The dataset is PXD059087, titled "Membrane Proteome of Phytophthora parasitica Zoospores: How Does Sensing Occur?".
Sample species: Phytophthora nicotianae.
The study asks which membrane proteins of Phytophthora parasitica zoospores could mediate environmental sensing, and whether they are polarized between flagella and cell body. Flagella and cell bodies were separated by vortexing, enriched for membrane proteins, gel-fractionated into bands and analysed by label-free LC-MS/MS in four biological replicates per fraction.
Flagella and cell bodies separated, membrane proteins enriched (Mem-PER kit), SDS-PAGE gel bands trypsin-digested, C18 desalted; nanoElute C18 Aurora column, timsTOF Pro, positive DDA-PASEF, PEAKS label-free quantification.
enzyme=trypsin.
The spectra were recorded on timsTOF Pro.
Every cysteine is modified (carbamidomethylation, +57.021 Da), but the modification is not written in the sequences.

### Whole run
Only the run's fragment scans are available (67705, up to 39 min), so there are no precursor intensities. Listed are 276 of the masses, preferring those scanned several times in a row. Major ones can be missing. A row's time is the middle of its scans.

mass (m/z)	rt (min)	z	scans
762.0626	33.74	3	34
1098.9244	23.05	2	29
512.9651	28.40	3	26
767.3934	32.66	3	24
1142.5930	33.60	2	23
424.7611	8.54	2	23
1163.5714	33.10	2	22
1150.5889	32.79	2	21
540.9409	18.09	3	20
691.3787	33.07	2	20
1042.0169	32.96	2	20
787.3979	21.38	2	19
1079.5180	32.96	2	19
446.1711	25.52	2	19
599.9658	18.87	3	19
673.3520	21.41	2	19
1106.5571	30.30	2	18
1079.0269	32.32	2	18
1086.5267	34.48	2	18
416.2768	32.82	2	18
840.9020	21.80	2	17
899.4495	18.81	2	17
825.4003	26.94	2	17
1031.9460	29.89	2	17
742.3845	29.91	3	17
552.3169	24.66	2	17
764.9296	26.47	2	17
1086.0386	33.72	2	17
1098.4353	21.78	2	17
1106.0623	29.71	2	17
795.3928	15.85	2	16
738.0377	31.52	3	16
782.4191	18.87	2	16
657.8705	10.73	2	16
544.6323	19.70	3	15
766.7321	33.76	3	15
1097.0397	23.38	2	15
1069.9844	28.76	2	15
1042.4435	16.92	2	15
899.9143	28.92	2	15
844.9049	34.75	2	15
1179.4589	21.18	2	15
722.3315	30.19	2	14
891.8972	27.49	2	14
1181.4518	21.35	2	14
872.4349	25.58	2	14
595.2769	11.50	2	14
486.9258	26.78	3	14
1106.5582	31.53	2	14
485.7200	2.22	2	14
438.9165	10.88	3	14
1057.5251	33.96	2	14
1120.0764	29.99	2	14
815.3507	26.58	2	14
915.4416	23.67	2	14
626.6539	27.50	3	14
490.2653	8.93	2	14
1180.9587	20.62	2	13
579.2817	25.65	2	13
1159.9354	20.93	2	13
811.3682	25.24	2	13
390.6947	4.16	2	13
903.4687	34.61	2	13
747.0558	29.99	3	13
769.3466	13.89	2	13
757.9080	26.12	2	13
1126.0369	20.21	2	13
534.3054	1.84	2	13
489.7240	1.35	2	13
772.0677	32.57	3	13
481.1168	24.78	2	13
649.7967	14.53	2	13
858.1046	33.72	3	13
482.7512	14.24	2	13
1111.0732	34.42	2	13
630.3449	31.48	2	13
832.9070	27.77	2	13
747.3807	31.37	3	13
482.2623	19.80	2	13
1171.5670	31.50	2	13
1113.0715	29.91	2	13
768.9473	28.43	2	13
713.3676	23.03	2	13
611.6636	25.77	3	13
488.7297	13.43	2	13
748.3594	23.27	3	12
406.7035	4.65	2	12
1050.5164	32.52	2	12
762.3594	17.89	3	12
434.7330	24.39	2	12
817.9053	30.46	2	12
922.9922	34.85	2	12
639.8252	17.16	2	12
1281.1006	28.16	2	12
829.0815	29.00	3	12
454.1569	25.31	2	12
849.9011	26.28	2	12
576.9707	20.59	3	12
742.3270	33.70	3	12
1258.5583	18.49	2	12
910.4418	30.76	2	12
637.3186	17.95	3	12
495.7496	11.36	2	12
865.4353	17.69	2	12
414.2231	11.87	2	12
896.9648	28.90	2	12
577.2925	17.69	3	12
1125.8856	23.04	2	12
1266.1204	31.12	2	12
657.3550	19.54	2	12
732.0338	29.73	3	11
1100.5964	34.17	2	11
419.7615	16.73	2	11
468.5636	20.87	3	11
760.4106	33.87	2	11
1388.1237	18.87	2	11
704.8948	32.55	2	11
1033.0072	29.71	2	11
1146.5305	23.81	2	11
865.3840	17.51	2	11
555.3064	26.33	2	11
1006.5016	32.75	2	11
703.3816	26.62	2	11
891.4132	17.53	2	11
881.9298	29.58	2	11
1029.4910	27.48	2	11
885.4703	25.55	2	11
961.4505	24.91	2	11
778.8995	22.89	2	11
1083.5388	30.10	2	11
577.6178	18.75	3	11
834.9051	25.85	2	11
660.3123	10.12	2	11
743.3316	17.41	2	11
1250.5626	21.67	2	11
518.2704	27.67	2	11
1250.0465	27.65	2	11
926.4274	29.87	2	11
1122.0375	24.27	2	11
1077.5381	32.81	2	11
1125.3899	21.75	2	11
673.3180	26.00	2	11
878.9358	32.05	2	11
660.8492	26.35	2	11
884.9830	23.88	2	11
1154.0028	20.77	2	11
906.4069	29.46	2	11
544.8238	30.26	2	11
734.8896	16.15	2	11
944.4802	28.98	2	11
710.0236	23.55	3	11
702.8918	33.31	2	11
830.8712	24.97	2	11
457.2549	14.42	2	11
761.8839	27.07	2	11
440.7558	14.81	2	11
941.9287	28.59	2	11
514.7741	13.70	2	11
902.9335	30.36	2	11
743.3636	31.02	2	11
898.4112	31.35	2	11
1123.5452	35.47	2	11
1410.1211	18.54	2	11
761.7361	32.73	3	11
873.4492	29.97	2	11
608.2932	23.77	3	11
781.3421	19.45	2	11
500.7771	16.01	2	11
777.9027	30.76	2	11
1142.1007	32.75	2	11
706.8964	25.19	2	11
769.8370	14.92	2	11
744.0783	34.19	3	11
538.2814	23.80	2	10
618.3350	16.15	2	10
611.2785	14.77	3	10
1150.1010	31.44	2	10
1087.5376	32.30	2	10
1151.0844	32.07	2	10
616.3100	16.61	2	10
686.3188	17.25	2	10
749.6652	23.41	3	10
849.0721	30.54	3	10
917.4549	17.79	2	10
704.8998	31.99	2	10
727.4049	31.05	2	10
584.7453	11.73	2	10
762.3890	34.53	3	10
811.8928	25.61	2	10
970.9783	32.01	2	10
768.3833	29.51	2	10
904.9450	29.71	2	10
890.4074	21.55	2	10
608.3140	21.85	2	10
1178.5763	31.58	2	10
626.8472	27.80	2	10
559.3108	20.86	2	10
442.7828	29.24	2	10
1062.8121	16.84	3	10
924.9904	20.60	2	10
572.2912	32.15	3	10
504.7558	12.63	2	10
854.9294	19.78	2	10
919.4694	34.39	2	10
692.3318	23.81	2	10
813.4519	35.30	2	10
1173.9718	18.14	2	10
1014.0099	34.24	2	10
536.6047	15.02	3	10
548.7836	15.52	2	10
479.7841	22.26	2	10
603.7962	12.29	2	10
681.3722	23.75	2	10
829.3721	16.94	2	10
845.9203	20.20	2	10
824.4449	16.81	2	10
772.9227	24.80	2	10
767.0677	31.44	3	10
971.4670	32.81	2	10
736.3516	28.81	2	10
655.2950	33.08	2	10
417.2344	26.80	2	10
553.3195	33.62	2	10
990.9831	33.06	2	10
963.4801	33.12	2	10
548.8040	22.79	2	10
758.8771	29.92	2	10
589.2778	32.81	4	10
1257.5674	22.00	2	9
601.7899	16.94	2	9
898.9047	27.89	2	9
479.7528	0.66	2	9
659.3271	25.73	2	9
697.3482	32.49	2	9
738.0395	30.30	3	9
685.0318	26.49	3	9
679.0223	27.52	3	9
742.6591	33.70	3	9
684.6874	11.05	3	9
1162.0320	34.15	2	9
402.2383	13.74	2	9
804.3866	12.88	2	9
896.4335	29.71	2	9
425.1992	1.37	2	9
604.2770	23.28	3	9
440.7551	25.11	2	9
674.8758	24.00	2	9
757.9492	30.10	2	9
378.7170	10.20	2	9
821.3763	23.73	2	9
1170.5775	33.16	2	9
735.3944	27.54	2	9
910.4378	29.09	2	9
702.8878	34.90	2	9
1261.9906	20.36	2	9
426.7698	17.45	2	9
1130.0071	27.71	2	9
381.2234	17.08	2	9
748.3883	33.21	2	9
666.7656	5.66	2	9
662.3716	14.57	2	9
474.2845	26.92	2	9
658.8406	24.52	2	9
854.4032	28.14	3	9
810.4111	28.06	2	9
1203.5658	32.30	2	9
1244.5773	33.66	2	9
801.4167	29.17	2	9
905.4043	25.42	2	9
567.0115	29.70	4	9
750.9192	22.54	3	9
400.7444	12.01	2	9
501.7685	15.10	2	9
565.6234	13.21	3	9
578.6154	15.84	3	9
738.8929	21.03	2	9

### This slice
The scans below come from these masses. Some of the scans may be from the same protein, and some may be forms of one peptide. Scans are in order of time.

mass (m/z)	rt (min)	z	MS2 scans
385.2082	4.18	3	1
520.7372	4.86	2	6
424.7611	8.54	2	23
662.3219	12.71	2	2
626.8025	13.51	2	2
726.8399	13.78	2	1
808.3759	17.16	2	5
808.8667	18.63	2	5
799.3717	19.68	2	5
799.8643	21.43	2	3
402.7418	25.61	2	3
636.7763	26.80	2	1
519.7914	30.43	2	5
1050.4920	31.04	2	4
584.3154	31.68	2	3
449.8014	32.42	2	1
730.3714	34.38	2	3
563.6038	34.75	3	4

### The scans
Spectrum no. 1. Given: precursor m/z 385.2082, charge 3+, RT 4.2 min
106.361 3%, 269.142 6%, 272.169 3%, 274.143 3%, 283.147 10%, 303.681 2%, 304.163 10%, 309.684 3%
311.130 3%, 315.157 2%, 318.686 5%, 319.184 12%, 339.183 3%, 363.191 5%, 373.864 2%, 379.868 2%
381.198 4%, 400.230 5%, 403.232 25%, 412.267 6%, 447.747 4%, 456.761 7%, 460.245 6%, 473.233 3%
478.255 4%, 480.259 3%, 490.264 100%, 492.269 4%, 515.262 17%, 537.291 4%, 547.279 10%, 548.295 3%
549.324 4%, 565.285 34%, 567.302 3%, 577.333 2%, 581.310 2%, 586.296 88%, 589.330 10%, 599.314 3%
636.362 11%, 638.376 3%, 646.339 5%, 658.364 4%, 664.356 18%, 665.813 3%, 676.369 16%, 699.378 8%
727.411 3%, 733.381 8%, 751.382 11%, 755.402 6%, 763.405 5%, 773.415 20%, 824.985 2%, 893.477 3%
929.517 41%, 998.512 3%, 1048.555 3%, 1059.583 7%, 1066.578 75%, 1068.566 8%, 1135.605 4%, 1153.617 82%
Plausible peptides:
* SHRPSVSVER 99%
Fragment matches: b5-H2O++ at 274.143; b5++ at 283.147; y2+ at 304.163; b3-H2O+ at 363.191; b3+ at 381.198; y3+ at 403.232; b4-H2O+ at 460.245; y4-NH3+ at 473.233; b4+ at 478.255; y4+ at 490.264; a5+ at 537.291; b5-H2O+ at 547.279; b5+ at 565.285; y5+ at 589.330; a6+ at 636.362; b6-H2O+ at 646.339; y6-H2O+ at 658.364; b6+ at 664.356; y6+ at 676.369; b7-H2O+ at 733.381; b7+ at 751.382; y7-H2O+ at 755.402; y7+ at 773.415; y8+ at 929.517; y9-H2O+ at 1048.555; y9+ at 1066.578; prec+ at 1153.617

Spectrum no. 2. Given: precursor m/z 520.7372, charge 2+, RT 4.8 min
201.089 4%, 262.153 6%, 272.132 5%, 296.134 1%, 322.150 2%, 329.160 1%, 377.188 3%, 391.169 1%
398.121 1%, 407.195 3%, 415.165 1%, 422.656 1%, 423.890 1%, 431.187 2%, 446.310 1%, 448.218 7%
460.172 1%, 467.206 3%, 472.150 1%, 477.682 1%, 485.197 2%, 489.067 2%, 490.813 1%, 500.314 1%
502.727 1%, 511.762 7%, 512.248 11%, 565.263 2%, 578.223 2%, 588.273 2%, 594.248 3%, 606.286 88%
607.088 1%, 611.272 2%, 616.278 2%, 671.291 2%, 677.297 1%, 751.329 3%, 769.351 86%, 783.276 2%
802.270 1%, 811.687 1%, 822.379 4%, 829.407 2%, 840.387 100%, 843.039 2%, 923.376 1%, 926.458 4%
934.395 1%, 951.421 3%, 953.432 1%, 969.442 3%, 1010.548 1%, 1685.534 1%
Plausible peptides:
* AEAYSAADSR 99%
Fragment matches: b2+ at 201.089; y2+ at 262.153; y4-NH3+ at 431.187; y4+ at 448.218; y6-H2O+ at 588.273; y6+ at 606.286; y7-H2O+ at 751.329; y7+ at 769.351; y8-H2O+ at 822.379; y8+ at 840.387; y9-H2O+ at 951.421; y9+ at 969.442

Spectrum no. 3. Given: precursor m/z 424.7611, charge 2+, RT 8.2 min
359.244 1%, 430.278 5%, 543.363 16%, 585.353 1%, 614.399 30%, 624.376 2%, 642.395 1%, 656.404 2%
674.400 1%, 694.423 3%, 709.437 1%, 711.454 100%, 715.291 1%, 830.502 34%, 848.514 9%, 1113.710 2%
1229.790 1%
Plausible peptides:
* HPALAIAR 99%
Fragment matches: y3+ at 359.244; y4+ at 430.278; y5+ at 543.363; b6-H2O+ at 585.353; y6+ at 614.399; b7+ at 674.400; y7-NH3+ at 694.423; y7+ at 711.454; prec+ at 848.514

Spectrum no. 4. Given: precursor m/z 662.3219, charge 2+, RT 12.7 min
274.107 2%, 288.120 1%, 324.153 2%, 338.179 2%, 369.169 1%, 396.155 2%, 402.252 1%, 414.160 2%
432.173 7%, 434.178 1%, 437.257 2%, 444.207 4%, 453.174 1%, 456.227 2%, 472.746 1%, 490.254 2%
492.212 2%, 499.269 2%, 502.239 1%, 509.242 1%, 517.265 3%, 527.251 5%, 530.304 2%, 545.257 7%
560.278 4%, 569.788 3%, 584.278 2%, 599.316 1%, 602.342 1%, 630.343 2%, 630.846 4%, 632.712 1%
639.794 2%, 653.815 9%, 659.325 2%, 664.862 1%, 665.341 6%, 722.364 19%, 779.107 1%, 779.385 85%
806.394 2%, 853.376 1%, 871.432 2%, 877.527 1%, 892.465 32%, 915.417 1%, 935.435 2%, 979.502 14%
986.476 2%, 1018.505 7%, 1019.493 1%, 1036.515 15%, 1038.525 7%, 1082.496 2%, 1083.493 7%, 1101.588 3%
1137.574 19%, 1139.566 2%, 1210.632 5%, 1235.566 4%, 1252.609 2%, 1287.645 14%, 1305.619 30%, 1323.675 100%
Plausible peptides:
* ADTGSLGGNNVYR 99%
Fragment matches: internal DTG at 274.107; b3+ at 288.120; y2+ at 338.179; b5-H2O+ at 414.160; b5+ at 432.173; y3+ at 437.257; y9++ at 490.254; a6+ at 517.265; b6-H2O+ at 527.251; b6+ at 545.257; y11-H2O++ at 560.278; b7-H2O+ at 584.278; prec-NH3++ at 653.815; y5+ at 665.341; y6+ at 722.364; y7+ at 779.385; y8+ at 892.465; y9+ at 979.502; b11+ at 986.476; y10-H2O+ at 1018.505; y10-NH3+ at 1019.493; y10+ at 1036.515; y11+ at 1137.574; y12-NH3+ at 1235.566; y12+ at 1252.609

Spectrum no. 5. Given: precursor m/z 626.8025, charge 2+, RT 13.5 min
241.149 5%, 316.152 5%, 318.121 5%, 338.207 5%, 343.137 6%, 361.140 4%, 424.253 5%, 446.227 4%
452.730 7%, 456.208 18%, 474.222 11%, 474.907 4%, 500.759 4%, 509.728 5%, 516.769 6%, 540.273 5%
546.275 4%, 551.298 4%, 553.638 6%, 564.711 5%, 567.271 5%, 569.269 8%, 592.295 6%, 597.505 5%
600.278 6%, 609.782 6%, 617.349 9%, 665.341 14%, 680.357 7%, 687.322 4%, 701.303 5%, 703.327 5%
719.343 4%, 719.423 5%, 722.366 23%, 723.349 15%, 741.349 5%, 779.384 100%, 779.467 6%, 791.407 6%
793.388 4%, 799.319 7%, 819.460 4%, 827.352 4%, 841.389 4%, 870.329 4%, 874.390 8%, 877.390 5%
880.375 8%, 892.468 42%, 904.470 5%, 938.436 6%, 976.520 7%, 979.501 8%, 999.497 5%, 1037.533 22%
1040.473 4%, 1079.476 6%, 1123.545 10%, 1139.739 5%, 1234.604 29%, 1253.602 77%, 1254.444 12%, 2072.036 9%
Compared with scan 4, the neutral mass is about 71.04 Da lighter. Shared peaks include scan 4's y5+, y6+, y7+, y8+ and y9+. Moved by the same mass: scan 4's b5+ to 361.140 (b4+ here), b6+ to 474.222 (b5+ here).
Plausible peptides:
* DTGSLGGNNVYR 99%
Fragment matches: internal GGNN at 343.137; b4+ at 361.140; a5+ at 446.227; b5-H2O+ at 456.208; b5+ at 474.222; y4+ at 551.298; y5+ at 665.341; y6+ at 722.366; y7+ at 779.384; b9-NH3+ at 799.319; y8+ at 892.468; y9+ at 979.501

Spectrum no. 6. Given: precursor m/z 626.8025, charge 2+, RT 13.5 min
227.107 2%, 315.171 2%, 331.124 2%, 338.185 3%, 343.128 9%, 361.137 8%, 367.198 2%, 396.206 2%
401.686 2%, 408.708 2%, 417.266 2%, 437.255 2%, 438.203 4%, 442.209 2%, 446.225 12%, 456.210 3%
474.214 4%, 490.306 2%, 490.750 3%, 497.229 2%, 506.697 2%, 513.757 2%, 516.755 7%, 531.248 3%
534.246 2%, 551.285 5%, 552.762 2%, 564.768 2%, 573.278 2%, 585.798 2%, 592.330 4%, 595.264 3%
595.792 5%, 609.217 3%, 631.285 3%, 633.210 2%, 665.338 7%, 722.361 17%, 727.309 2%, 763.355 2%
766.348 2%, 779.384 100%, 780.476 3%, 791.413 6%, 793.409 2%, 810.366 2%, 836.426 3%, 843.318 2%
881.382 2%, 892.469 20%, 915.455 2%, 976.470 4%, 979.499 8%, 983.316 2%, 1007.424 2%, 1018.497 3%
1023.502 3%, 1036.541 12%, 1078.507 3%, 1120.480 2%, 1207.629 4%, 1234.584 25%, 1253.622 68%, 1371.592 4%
Same precursor as scan 5 and at about the same time. The peaks in common include scan 5's b4+, b5+, y5+, y6+, y7+, y8+ and y9+.
Plausible peptides:
* DTGSLGGNNVYR 99%
Fragment matches: y2+ at 338.185; b4-H2O+ at 343.128; b4+ at 361.137; y3+ at 437.255; a5+ at 446.225; b5-H2O+ at 456.210; b5+ at 474.214; b6+ at 531.248; y5+ at 665.338; y6+ at 722.361; y7+ at 779.384; y8+ at 892.469; y9+ at 979.499; y10-H2O+ at 1018.497

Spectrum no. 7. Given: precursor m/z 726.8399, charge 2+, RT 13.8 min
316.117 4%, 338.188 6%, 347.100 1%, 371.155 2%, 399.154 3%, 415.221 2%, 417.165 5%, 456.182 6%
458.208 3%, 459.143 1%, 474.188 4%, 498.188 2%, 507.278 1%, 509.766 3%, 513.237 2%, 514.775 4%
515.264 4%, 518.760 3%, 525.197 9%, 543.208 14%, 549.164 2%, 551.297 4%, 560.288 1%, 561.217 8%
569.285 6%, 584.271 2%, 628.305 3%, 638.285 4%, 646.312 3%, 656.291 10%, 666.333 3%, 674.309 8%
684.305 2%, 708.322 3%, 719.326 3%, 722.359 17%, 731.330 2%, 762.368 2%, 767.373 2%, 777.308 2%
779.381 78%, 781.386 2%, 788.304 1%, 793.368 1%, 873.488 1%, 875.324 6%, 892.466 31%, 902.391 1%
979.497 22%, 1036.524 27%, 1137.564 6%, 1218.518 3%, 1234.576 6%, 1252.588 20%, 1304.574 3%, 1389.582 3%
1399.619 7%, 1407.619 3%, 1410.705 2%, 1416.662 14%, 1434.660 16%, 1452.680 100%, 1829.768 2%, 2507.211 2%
Against scan 4, the neutral mass is about 129.04 Da heavier. The peaks in common include that scan's y2+, y6+, y7+, y8+, y9+, y10+, y11+ and y12+. Moved by the same mass: that scan's b3+ to 417.165 (b4+ here), b5+ to 561.217 (b6+ here), b6+ to 674.309 (b7+ here).
Plausible peptides:
* EADTGSLGGNNVYR 99%
Fragment matches: b3+ at 316.117; y2+ at 338.188; b4-H2O+ at 399.154; b4+ at 417.165; b5+ at 474.188; y10-H2O++ at 509.766; y10++ at 518.760; b6-H2O+ at 543.208; y4+ at 551.297; y11-H2O++ at 560.288; b6+ at 561.217; y11++ at 569.285; a7+ at 646.312; b7-H2O+ at 656.291; b7+ at 674.309; y6+ at 722.359; b8+ at 731.330; y7-NH3+ at 762.368; y7+ at 779.381; y8+ at 892.466; b10+ at 902.391; y9+ at 979.497; y10+ at 1036.524; y11+ at 1137.564; y12-H2O+ at 1234.576; y12+ at 1252.588; prec+ at 1452.680

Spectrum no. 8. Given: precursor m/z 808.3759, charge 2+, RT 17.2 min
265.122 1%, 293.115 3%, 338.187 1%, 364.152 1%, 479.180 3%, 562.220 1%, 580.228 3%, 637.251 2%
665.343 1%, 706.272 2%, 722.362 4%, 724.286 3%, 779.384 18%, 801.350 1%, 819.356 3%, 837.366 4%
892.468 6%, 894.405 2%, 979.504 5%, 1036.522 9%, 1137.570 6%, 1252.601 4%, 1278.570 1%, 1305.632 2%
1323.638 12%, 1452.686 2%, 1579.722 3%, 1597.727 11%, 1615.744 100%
Against scan 7, the neutral mass is about 163.07 Da heavier. Recurring here: that scan's y2+, y6+, y7+, y8+, y9+, y10+, y11+ and y12+. Shifted by that mass: that scan's b3+ to 479.180 (b4+ here), b4+ to 580.228 (b5+ here), b5+ to 637.251 (b6+ here), b6+ to 724.286 (b7+ here), b7+ to 837.366 (b8+ here).
Plausible peptides:
* YEADTGSLGGNNVYR 99%
Fragment matches: a2+ at 265.122; b2+ at 293.115; y2+ at 338.187; b3+ at 364.152; b4+ at 479.180; b5-H2O+ at 562.220; b5+ at 580.228; b6+ at 637.251; y5+ at 665.343; b7-H2O+ at 706.272; y6+ at 722.362; b7+ at 724.286; y7+ at 779.384; b8-H2O+ at 819.356; b8+ at 837.366; y8+ at 892.468; y9+ at 979.504; y10+ at 1036.522; y11+ at 1137.570; y12+ at 1252.601; b13+ at 1278.570; y13-H2O+ at 1305.632; y13+ at 1323.638; y14+ at 1452.686; prec+ at 1615.744

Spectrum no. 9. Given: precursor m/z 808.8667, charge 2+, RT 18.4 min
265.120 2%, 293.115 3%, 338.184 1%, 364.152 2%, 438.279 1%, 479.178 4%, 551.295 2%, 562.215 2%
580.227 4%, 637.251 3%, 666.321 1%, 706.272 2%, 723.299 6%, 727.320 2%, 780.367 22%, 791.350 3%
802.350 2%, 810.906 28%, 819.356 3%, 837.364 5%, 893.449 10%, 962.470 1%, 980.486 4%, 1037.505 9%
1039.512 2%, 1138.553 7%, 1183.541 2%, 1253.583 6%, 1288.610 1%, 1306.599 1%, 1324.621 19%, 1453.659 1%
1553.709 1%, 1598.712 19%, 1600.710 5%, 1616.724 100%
Compared with scan 8, this peptide measures about 0.98 Da heavier. Recurring here: scan 8's b2+, b3+, b4+, b5+, b6+, b8+ and y2+. Moved by the same mass: scan 8's y5+ to 666.321, y7+ to 780.367, y8+ to 893.449, y9+ to 980.486, y10+ to 1037.505.
Plausible peptides:
* YEADTGSLGGN[Deamidated]NVYR 95%
Fragment matches: a2+ at 265.120; b2+ at 293.115; y2+ at 338.184; b3+ at 364.152; b4+ at 479.178; y4+ at 551.295; b5-H2O+ at 562.215; b5+ at 580.227; b6+ at 637.251; y5+ at 666.321; b7-H2O+ at 706.272; y7+ at 780.367; b8-H2O+ at 819.356; b8+ at 837.364; y8+ at 893.449; y9-H2O+ at 962.470; y9+ at 980.486; y10+ at 1037.505; y11+ at 1138.553; y12+ at 1253.583; y13-H2O+ at 1306.599; y13+ at 1324.621; y14+ at 1453.659; prec+ at 1616.724

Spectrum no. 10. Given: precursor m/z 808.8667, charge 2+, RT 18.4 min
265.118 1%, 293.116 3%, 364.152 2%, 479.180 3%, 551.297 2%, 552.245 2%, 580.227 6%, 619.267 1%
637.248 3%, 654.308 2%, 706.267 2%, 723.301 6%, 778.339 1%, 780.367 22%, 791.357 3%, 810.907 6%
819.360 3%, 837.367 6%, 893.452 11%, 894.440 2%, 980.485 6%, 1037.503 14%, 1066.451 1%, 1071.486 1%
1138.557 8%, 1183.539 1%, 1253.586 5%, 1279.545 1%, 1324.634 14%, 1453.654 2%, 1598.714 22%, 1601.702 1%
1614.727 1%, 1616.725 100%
The same precursor as scan 9 and at about the same time. Shared peaks include scan 9's y7+, y8+, y9+, y10+, y11+, y12+, y13+ and y14+.
Plausible peptides:
* YEADTGSLGGN[Deamidated]NVYR 95%
Fragment matches: a2+ at 265.118; b2+ at 293.116; b3+ at 364.152; b4+ at 479.180; y4+ at 551.297; b5+ at 580.227; b6+ at 637.248; y13-NH3++ at 654.308; b7-H2O+ at 706.267; y7+ at 780.367; b8-H2O+ at 819.360; b8+ at 837.367; y8+ at 893.452; y9+ at 980.485; y10+ at 1037.503; b11+ at 1066.451; y11+ at 1138.557; y12+ at 1253.586; b13+ at 1279.545; y13+ at 1324.634; y14+ at 1453.654; prec+ at 1616.725

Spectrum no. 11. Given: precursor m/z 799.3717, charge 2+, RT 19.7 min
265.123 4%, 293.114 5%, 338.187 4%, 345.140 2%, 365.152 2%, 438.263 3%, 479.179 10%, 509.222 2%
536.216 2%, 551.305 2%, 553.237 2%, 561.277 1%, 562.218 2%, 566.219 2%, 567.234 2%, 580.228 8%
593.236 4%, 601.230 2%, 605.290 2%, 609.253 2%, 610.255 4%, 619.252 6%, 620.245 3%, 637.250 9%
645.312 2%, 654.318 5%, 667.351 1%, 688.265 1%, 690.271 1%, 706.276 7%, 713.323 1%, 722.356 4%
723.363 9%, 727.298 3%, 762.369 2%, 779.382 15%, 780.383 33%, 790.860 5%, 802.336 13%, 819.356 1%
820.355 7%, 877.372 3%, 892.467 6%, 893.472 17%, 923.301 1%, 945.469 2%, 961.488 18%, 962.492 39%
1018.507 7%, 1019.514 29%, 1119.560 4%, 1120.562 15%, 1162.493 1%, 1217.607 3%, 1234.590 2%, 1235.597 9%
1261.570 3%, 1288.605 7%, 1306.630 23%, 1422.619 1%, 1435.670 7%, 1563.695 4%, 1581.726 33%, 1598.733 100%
Relative to scan 8, the neutral mass is about 18.01 Da lighter. Shared peaks include that scan's b2+, b4+, b5+, b6+, y2+, y6+, y7+ and y8+. Shifted by that mass: that scan's b7+ to 706.276, b8+ to 819.356, y9+ to 961.488, y10+ to 1018.507, y11+ to 1119.560.
Plausible peptides:
* YEADTGS[Dehydrated]LGGNNVYR 90%
Fragment matches: a2+ at 265.123; b2+ at 293.114; y2+ at 338.187; internal ADTG at 345.140; b4+ at 479.179; b5-H2O+ at 562.218; b5+ at 580.228; a6+ at 609.253; b6+ at 637.250; b7-H2O+ at 688.265; b7+ at 706.276; y6+ at 722.356; y7+ at 779.382; prec-NH3++ at 790.860; b8+ at 819.356; y8+ at 892.467; y9+ at 961.488; y10+ at 1018.507; y11+ at 1119.560; y12+ at 1234.590; y13-NH3+ at 1288.605

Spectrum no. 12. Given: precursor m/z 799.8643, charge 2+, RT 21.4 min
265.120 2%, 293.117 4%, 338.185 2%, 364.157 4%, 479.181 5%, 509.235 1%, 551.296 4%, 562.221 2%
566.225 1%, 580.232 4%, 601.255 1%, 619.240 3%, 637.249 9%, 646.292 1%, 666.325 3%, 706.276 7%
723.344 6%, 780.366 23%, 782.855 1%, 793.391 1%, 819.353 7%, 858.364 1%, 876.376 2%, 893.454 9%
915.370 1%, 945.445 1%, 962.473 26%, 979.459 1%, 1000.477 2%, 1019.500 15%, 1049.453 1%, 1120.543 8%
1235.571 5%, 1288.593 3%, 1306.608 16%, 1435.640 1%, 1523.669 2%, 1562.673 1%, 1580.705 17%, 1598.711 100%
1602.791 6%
Relative to scan 8, the neutral mass is about 17.02 Da lighter. The peaks in common include that scan's b2+, b3+, b4+, b5+, b6+ and y2+. Moved by the same mass: that scan's y9+ to 962.473, y10+ to 1019.500, y11+ to 1120.543, y12+ to 1235.571, y13+ to 1306.608.
Plausible peptides:
* YEADTGSLGGN[Ammonia-loss]NVYR 70%
Fragment matches: a2+ at 265.120; b2+ at 293.117; y2+ at 338.185; b3+ at 364.157; b4+ at 479.181; y4+ at 551.296; b5-H2O+ at 562.221; b5+ at 580.232; b6-H2O+ at 619.240; b6+ at 637.249; b7-H2O+ at 706.276; b8-H2O+ at 819.353; b9-H2O+ at 876.376; y9-NH3+ at 945.445; y9+ at 962.473; y10+ at 1019.500; y11+ at 1120.543; y12+ at 1235.571; y13-H2O+ at 1288.593; y13+ at 1306.608; y14+ at 1435.640; prec+ at 1598.711

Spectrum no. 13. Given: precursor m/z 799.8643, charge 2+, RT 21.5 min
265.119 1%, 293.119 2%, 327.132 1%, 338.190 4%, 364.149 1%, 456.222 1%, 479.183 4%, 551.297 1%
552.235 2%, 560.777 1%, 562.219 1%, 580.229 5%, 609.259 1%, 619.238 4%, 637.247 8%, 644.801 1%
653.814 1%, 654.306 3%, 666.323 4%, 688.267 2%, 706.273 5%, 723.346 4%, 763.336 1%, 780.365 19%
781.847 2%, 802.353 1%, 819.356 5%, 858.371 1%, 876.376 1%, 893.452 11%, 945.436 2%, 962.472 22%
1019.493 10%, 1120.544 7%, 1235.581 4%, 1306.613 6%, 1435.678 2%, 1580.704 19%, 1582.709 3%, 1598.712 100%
Plausible peptides:
* YEADTGSLGGN[Ammonia-loss]NVYR 35%
Fragment matches: a2+ at 265.119; b2+ at 293.119; y2+ at 338.190; b3+ at 364.149; b4+ at 479.183; y4+ at 551.297; a5+ at 552.235; y11++ at 560.777; b5-H2O+ at 562.219; b5+ at 580.229; a6+ at 609.259; b6-H2O+ at 619.238; b6+ at 637.247; y13-H2O++ at 644.801; y13++ at 653.814; b7-H2O+ at 706.273; b8-H2O+ at 819.356; b9-H2O+ at 876.376; y9-NH3+ at 945.436; y9+ at 962.472; y10+ at 1019.493; y11+ at 1120.544; y12+ at 1235.581; y13+ at 1306.613; y14+ at 1435.678; prec+ at 1598.712

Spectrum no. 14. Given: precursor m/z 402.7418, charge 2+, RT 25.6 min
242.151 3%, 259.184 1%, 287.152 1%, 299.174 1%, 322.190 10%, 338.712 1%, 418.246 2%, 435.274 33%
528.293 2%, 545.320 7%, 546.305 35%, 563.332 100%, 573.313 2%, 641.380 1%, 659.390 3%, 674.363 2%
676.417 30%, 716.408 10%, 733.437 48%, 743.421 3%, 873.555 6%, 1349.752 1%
Plausible peptides:
* AGLQLFR 99%
Fragment matches: b3+ at 242.151; internal GLQ at 299.174; y2+ at 322.190; y5++ at 338.712; y3-NH3+ at 418.246; y3+ at 435.274; y4-H2O+ at 545.320; y4-NH3+ at 546.305; y4+ at 563.332; y5-NH3+ at 659.390; y5+ at 676.417; y6-NH3+ at 716.408; y6+ at 733.437

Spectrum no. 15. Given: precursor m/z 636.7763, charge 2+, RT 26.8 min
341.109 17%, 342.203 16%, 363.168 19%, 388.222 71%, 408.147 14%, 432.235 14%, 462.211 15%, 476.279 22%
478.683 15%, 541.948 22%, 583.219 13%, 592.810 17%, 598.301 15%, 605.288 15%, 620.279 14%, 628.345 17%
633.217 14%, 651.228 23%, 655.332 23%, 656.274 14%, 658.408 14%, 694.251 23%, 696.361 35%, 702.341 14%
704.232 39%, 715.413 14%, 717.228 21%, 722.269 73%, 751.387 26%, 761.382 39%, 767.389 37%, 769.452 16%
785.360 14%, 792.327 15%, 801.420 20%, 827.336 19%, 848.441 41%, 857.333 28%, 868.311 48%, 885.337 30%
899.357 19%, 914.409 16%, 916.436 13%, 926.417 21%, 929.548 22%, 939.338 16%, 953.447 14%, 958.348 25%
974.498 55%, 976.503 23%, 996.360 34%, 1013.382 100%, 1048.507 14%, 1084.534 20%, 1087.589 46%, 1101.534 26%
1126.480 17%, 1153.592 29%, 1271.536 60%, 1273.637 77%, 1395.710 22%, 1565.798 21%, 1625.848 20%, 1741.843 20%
Plausible peptides:
* NDEYEAYAGLQ 99%
Fragment matches: b3-H2O+ at 341.109; internal AYAG at 363.168; y4+ at 388.222; y6-NH3+ at 605.288; b5-H2O+ at 633.217; b5+ at 651.228; b6+ at 722.269; a7+ at 857.333; b7-NH3+ at 868.311; b7+ at 885.337; b8-NH3+ at 939.338; b9-NH3+ at 996.360; b9+ at 1013.382; b10+ at 1126.480

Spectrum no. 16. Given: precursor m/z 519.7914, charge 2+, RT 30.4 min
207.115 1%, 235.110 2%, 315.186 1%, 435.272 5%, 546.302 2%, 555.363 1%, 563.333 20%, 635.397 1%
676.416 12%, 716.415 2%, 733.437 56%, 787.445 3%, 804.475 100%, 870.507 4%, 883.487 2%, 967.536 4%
Compared with scan 14, the neutral mass is about 234.10 Da heavier. Recurring here: that scan's y3+, y4+, y5+ and y6+.
Plausible peptides:
* AYAGLQLFR 99%
Fragment matches: a2+ at 207.115; b2+ at 235.110; y3+ at 435.272; y4-NH3+ at 546.302; y4+ at 563.333; y5+ at 676.416; y6-NH3+ at 716.415; y6+ at 733.437; y7-NH3+ at 787.445; y7+ at 804.475; y8+ at 967.536

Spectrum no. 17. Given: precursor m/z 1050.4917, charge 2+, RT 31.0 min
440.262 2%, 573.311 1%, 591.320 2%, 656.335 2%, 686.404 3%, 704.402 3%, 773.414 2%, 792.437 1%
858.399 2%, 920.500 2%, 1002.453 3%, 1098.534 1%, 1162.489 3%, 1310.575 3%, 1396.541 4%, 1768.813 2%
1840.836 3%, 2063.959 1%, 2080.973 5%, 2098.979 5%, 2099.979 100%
Plausible peptides:
* FLATSALSFCGSSDSEPAPR 90%
Fragment matches: y4+ at 440.262; b6-H2O+ at 573.311; b6+ at 591.320; y6+ at 656.335; b7+ at 704.402; b8-H2O+ at 773.414; y8+ at 858.399; b9-H2O+ at 920.500; y10+ at 1002.453; b10+ at 1098.534; y11+ at 1162.489; y17+ at 1768.813; prec+ at 2099.979

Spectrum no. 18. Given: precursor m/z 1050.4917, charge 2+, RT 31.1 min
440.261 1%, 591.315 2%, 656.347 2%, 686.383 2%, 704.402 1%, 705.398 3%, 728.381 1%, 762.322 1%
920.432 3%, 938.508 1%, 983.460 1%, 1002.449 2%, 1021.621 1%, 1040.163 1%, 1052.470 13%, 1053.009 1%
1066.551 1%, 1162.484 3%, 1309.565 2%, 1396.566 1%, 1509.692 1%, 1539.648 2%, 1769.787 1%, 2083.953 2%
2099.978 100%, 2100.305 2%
Same precursor as scan 17 and at about the same time. Recurring here: scan 17's b6+, b7+, y4+, y6+, y10+ and y11+.
Plausible peptides:
* FLATSALSFCGSSDSEPAPR 90%
Fragment matches: y4+ at 440.261; b6+ at 591.315; y6+ at 656.347; b7-H2O+ at 686.383; b7+ at 704.402; y18++ at 920.432; b9+ at 938.508; y10+ at 1002.449; y11+ at 1162.484; y12+ at 1309.565; y13+ at 1396.566; y14+ at 1509.692; prec+ at 2099.978

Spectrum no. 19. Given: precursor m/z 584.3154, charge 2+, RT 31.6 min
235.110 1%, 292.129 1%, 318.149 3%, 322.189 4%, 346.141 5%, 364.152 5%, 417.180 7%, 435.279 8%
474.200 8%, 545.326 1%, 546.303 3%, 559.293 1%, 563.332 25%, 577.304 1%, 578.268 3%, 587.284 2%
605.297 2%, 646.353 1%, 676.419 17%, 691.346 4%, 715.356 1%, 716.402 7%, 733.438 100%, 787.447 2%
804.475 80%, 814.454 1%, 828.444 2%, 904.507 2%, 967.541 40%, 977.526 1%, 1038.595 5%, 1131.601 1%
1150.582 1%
Relative to scan 16, this peptide measures about 129.05 Da heavier. The peaks in common include that scan's y3+, y4+, y5+, y6+, y7+ and y8+. Moved by the same mass: scan 16's b2+ to 364.152 (b3+ here).
Plausible peptides:
* EAYAGLQLFR 99%
Fragment matches: internal AY at 235.110; internal YAG at 292.129; y2+ at 322.189; b3-H2O+ at 346.141; b3+ at 364.152; b4-H2O+ at 417.180; y3+ at 435.279; b5-H2O+ at 474.200; y4-H2O+ at 545.326; y4-NH3+ at 546.303; y4+ at 563.332; a6+ at 577.304; b6-H2O+ at 587.284; b6+ at 605.297; y5+ at 676.419; y6+ at 733.438; y7-NH3+ at 787.447; y7+ at 804.475; y8+ at 967.541

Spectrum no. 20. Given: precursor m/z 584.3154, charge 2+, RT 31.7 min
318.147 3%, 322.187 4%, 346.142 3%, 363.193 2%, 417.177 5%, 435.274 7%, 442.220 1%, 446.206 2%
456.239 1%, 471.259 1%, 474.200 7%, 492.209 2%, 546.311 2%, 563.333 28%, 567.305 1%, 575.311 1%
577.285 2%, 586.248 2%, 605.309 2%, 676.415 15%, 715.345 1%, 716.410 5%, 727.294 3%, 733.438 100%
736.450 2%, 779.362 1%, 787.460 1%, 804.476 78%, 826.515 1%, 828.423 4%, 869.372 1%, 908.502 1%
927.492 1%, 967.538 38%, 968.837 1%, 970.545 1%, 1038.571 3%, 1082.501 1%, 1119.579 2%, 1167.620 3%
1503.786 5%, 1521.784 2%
Same precursor as scan 19 and at about the same time. Recurring here: that scan's y2+, y3+, y4+, y5+, y6+, y7+ and y8+.
Plausible peptides:
* EAYAGLQLFR 99%
Fragment matches: y2+ at 322.187; b3-H2O+ at 346.142; b4-H2O+ at 417.177; y3+ at 435.274; b5-H2O+ at 474.200; b5+ at 492.209; y4-NH3+ at 546.311; y4+ at 563.333; prec-H2O++ at 575.311; y5+ at 676.415; b7-H2O+ at 715.345; y6-NH3+ at 716.410; y6+ at 733.438; y7+ at 804.476; b8-H2O+ at 828.423; y8+ at 967.538; y9+ at 1038.571; prec+ at 1167.620

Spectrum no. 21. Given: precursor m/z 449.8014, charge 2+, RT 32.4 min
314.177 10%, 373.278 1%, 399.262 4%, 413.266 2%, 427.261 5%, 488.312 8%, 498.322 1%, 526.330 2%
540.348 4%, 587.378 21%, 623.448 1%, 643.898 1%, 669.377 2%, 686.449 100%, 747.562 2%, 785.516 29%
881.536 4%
Plausible peptides:
* LVVVDILK 99%
Fragment matches: y3+ at 373.278; y4+ at 488.312; b5+ at 526.330; y5+ at 587.378; y6+ at 686.449; y7+ at 785.516

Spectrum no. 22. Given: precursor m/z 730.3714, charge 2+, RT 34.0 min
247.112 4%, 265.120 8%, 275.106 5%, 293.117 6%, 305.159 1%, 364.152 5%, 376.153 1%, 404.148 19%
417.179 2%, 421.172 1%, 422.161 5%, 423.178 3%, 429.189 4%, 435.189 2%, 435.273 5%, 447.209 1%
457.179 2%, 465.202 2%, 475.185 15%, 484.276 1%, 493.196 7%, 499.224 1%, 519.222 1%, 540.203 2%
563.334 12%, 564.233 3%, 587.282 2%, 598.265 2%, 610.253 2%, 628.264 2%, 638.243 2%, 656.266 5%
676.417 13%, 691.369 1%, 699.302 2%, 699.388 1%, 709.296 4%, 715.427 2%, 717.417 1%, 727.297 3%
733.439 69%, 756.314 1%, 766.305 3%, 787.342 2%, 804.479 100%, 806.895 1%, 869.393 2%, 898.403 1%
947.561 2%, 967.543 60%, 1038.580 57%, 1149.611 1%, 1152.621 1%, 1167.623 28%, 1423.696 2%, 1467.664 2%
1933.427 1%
Relative to scan 19, the neutral mass is about 292.11 Da heavier. Shared peaks include that scan's y3+, y4+, y5+, y6+, y7+ and y8+. Shifted by that mass: that scan's b3+ to 656.266 (b5+ here).
Plausible peptides:
* EYEAYAGLQLFR 99%
Fragment matches: a2+ at 265.120; b2-H2O+ at 275.106; b2+ at 293.117; y2-NH3+ at 305.159; internal YEA at 364.152; b3-H2O+ at 404.148; b3+ at 422.161; internal EAYA at 435.189; y3+ at 435.273; a4+ at 465.202; b4-H2O+ at 475.185; y8++ at 484.276; b4+ at 493.196; y4+ at 563.334; a5+ at 628.264; b5-H2O+ at 638.243; b5+ at 656.266; y5+ at 676.417; a6+ at 699.302; b6-H2O+ at 709.296; b6+ at 727.297; y6+ at 733.439; b7-H2O+ at 766.305; y7+ at 804.479; y8+ at 967.543; y9+ at 1038.580; y10-H2O+ at 1149.611; y10+ at 1167.623

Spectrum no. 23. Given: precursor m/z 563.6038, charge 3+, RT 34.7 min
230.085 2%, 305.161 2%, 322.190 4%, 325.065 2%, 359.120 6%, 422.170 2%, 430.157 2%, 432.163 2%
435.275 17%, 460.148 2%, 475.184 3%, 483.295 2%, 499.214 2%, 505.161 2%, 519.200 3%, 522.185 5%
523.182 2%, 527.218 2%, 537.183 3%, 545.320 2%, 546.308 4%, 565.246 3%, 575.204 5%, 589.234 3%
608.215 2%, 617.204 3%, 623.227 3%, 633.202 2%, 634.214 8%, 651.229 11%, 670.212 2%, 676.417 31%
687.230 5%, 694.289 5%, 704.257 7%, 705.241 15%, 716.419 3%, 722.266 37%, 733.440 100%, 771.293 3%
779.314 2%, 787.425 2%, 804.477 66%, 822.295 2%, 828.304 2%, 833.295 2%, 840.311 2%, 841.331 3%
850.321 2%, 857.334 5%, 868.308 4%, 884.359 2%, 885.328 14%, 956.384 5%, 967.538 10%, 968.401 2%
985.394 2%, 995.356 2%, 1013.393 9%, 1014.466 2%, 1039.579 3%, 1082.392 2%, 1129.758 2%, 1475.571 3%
Compared with scan 22, this peptide measures about 229.06 Da heavier. Shared peaks include scan 22's y3+, y5+, y6+, y7+ and y8+. Moved by the same mass: scan 22's b2+ to 522.185 (b4+ here), b3+ to 651.229 (b5+ here), b4+ to 722.266 (b6+ here), b5+ to 885.328 (b7+ here).
Plausible peptides:
* NDEYEAYAGLQLFR 99%
Fragment matches: y2-NH3+ at 305.161; y2+ at 322.190; b3+ at 359.120; y3+ at 435.275; b4-NH3+ at 505.161; b4+ at 522.185; internal YEAY at 527.218; internal DEYE at 537.183; y4-H2O+ at 545.320; y4-NH3+ at 546.308; b5+ at 651.229; y5+ at 676.417; b6-H2O+ at 704.257; b6-NH3+ at 705.241; y6-NH3+ at 716.419; b6+ at 722.266; y6+ at 733.440; y7+ at 804.477; a7+ at 857.334; b7-NH3+ at 868.308; b7+ at 885.328; y8+ at 967.538; a9+ at 985.394; b9+ at 1013.393

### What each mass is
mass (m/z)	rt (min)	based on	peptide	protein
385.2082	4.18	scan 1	SHRPSVSVER	MARVEL domain-containing protein (W2N8Q4)
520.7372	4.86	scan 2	AEAYSAADSR	MARVEL domain-containing protein (W2N8Q4)
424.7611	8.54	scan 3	HPALAIAR	MARVEL domain-containing protein (W2N8Q4)
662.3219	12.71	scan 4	ADTGSLGGNNVYR	MARVEL domain-containing protein (W2N8Q4)
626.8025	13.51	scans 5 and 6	DTGSLGGNNVYR	MARVEL domain-containing protein (W2N8Q4)
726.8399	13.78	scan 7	EADTGSLGGNNVYR	MARVEL domain-containing protein (W2N8Q4)
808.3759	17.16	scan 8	YEADTGSLGGNNVYR	MARVEL domain-containing protein (W2N8Q4)
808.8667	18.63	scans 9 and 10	YEADTGSLGGN[Deamidated]NVYR	MARVEL domain-containing protein (W2N8Q4)
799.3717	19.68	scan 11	YEADTGS[Dehydrated]LGGNNVYR	MARVEL domain-containing protein (W2N8Q4)
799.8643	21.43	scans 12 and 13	YEADTGSLGGN[Ammonia-loss]NVYR (uncertain)	MARVEL domain-containing protein (W2N8Q4), if the peptide is right
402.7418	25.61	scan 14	AGLQLFR	MARVEL domain-containing protein (W2N8Q4)
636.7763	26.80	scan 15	NDEYEAYAGLQ	MARVEL domain-containing protein (W2N8Q4)
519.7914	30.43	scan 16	AYAGLQLFR	MARVEL domain-containing protein (W2N8Q4)
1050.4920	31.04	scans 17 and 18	FLATSALSFCGSSDSEPAPR	MARVEL domain-containing protein (W2N8Q4)
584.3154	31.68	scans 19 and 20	EAYAGLQLFR	MARVEL domain-containing protein (W2N8Q4)
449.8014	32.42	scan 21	LVVVDILK	MARVEL domain-containing protein (W2N8Q4)
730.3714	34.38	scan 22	EYEAYAGLQLFR	MARVEL domain-containing protein (W2N8Q4)
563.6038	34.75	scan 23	NDEYEAYAGLQLFR	MARVEL domain-containing protein (W2N8Q4)

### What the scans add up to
- Scans 1, 2, 3, 4, 5, 6, 7, 8, 9, 10, 11, 14, 15, 16, 17, 18, 19, 20, 21, 22 and 23: 15 peptides of MARVEL domain-containing protein (L914_10627, W2N8Q4). These scans cover residues 109-122, 175-192, 245-252, 254-263, 296-310 and 328-347 of its 357 residues. Scans 12 and 13 may belong here too.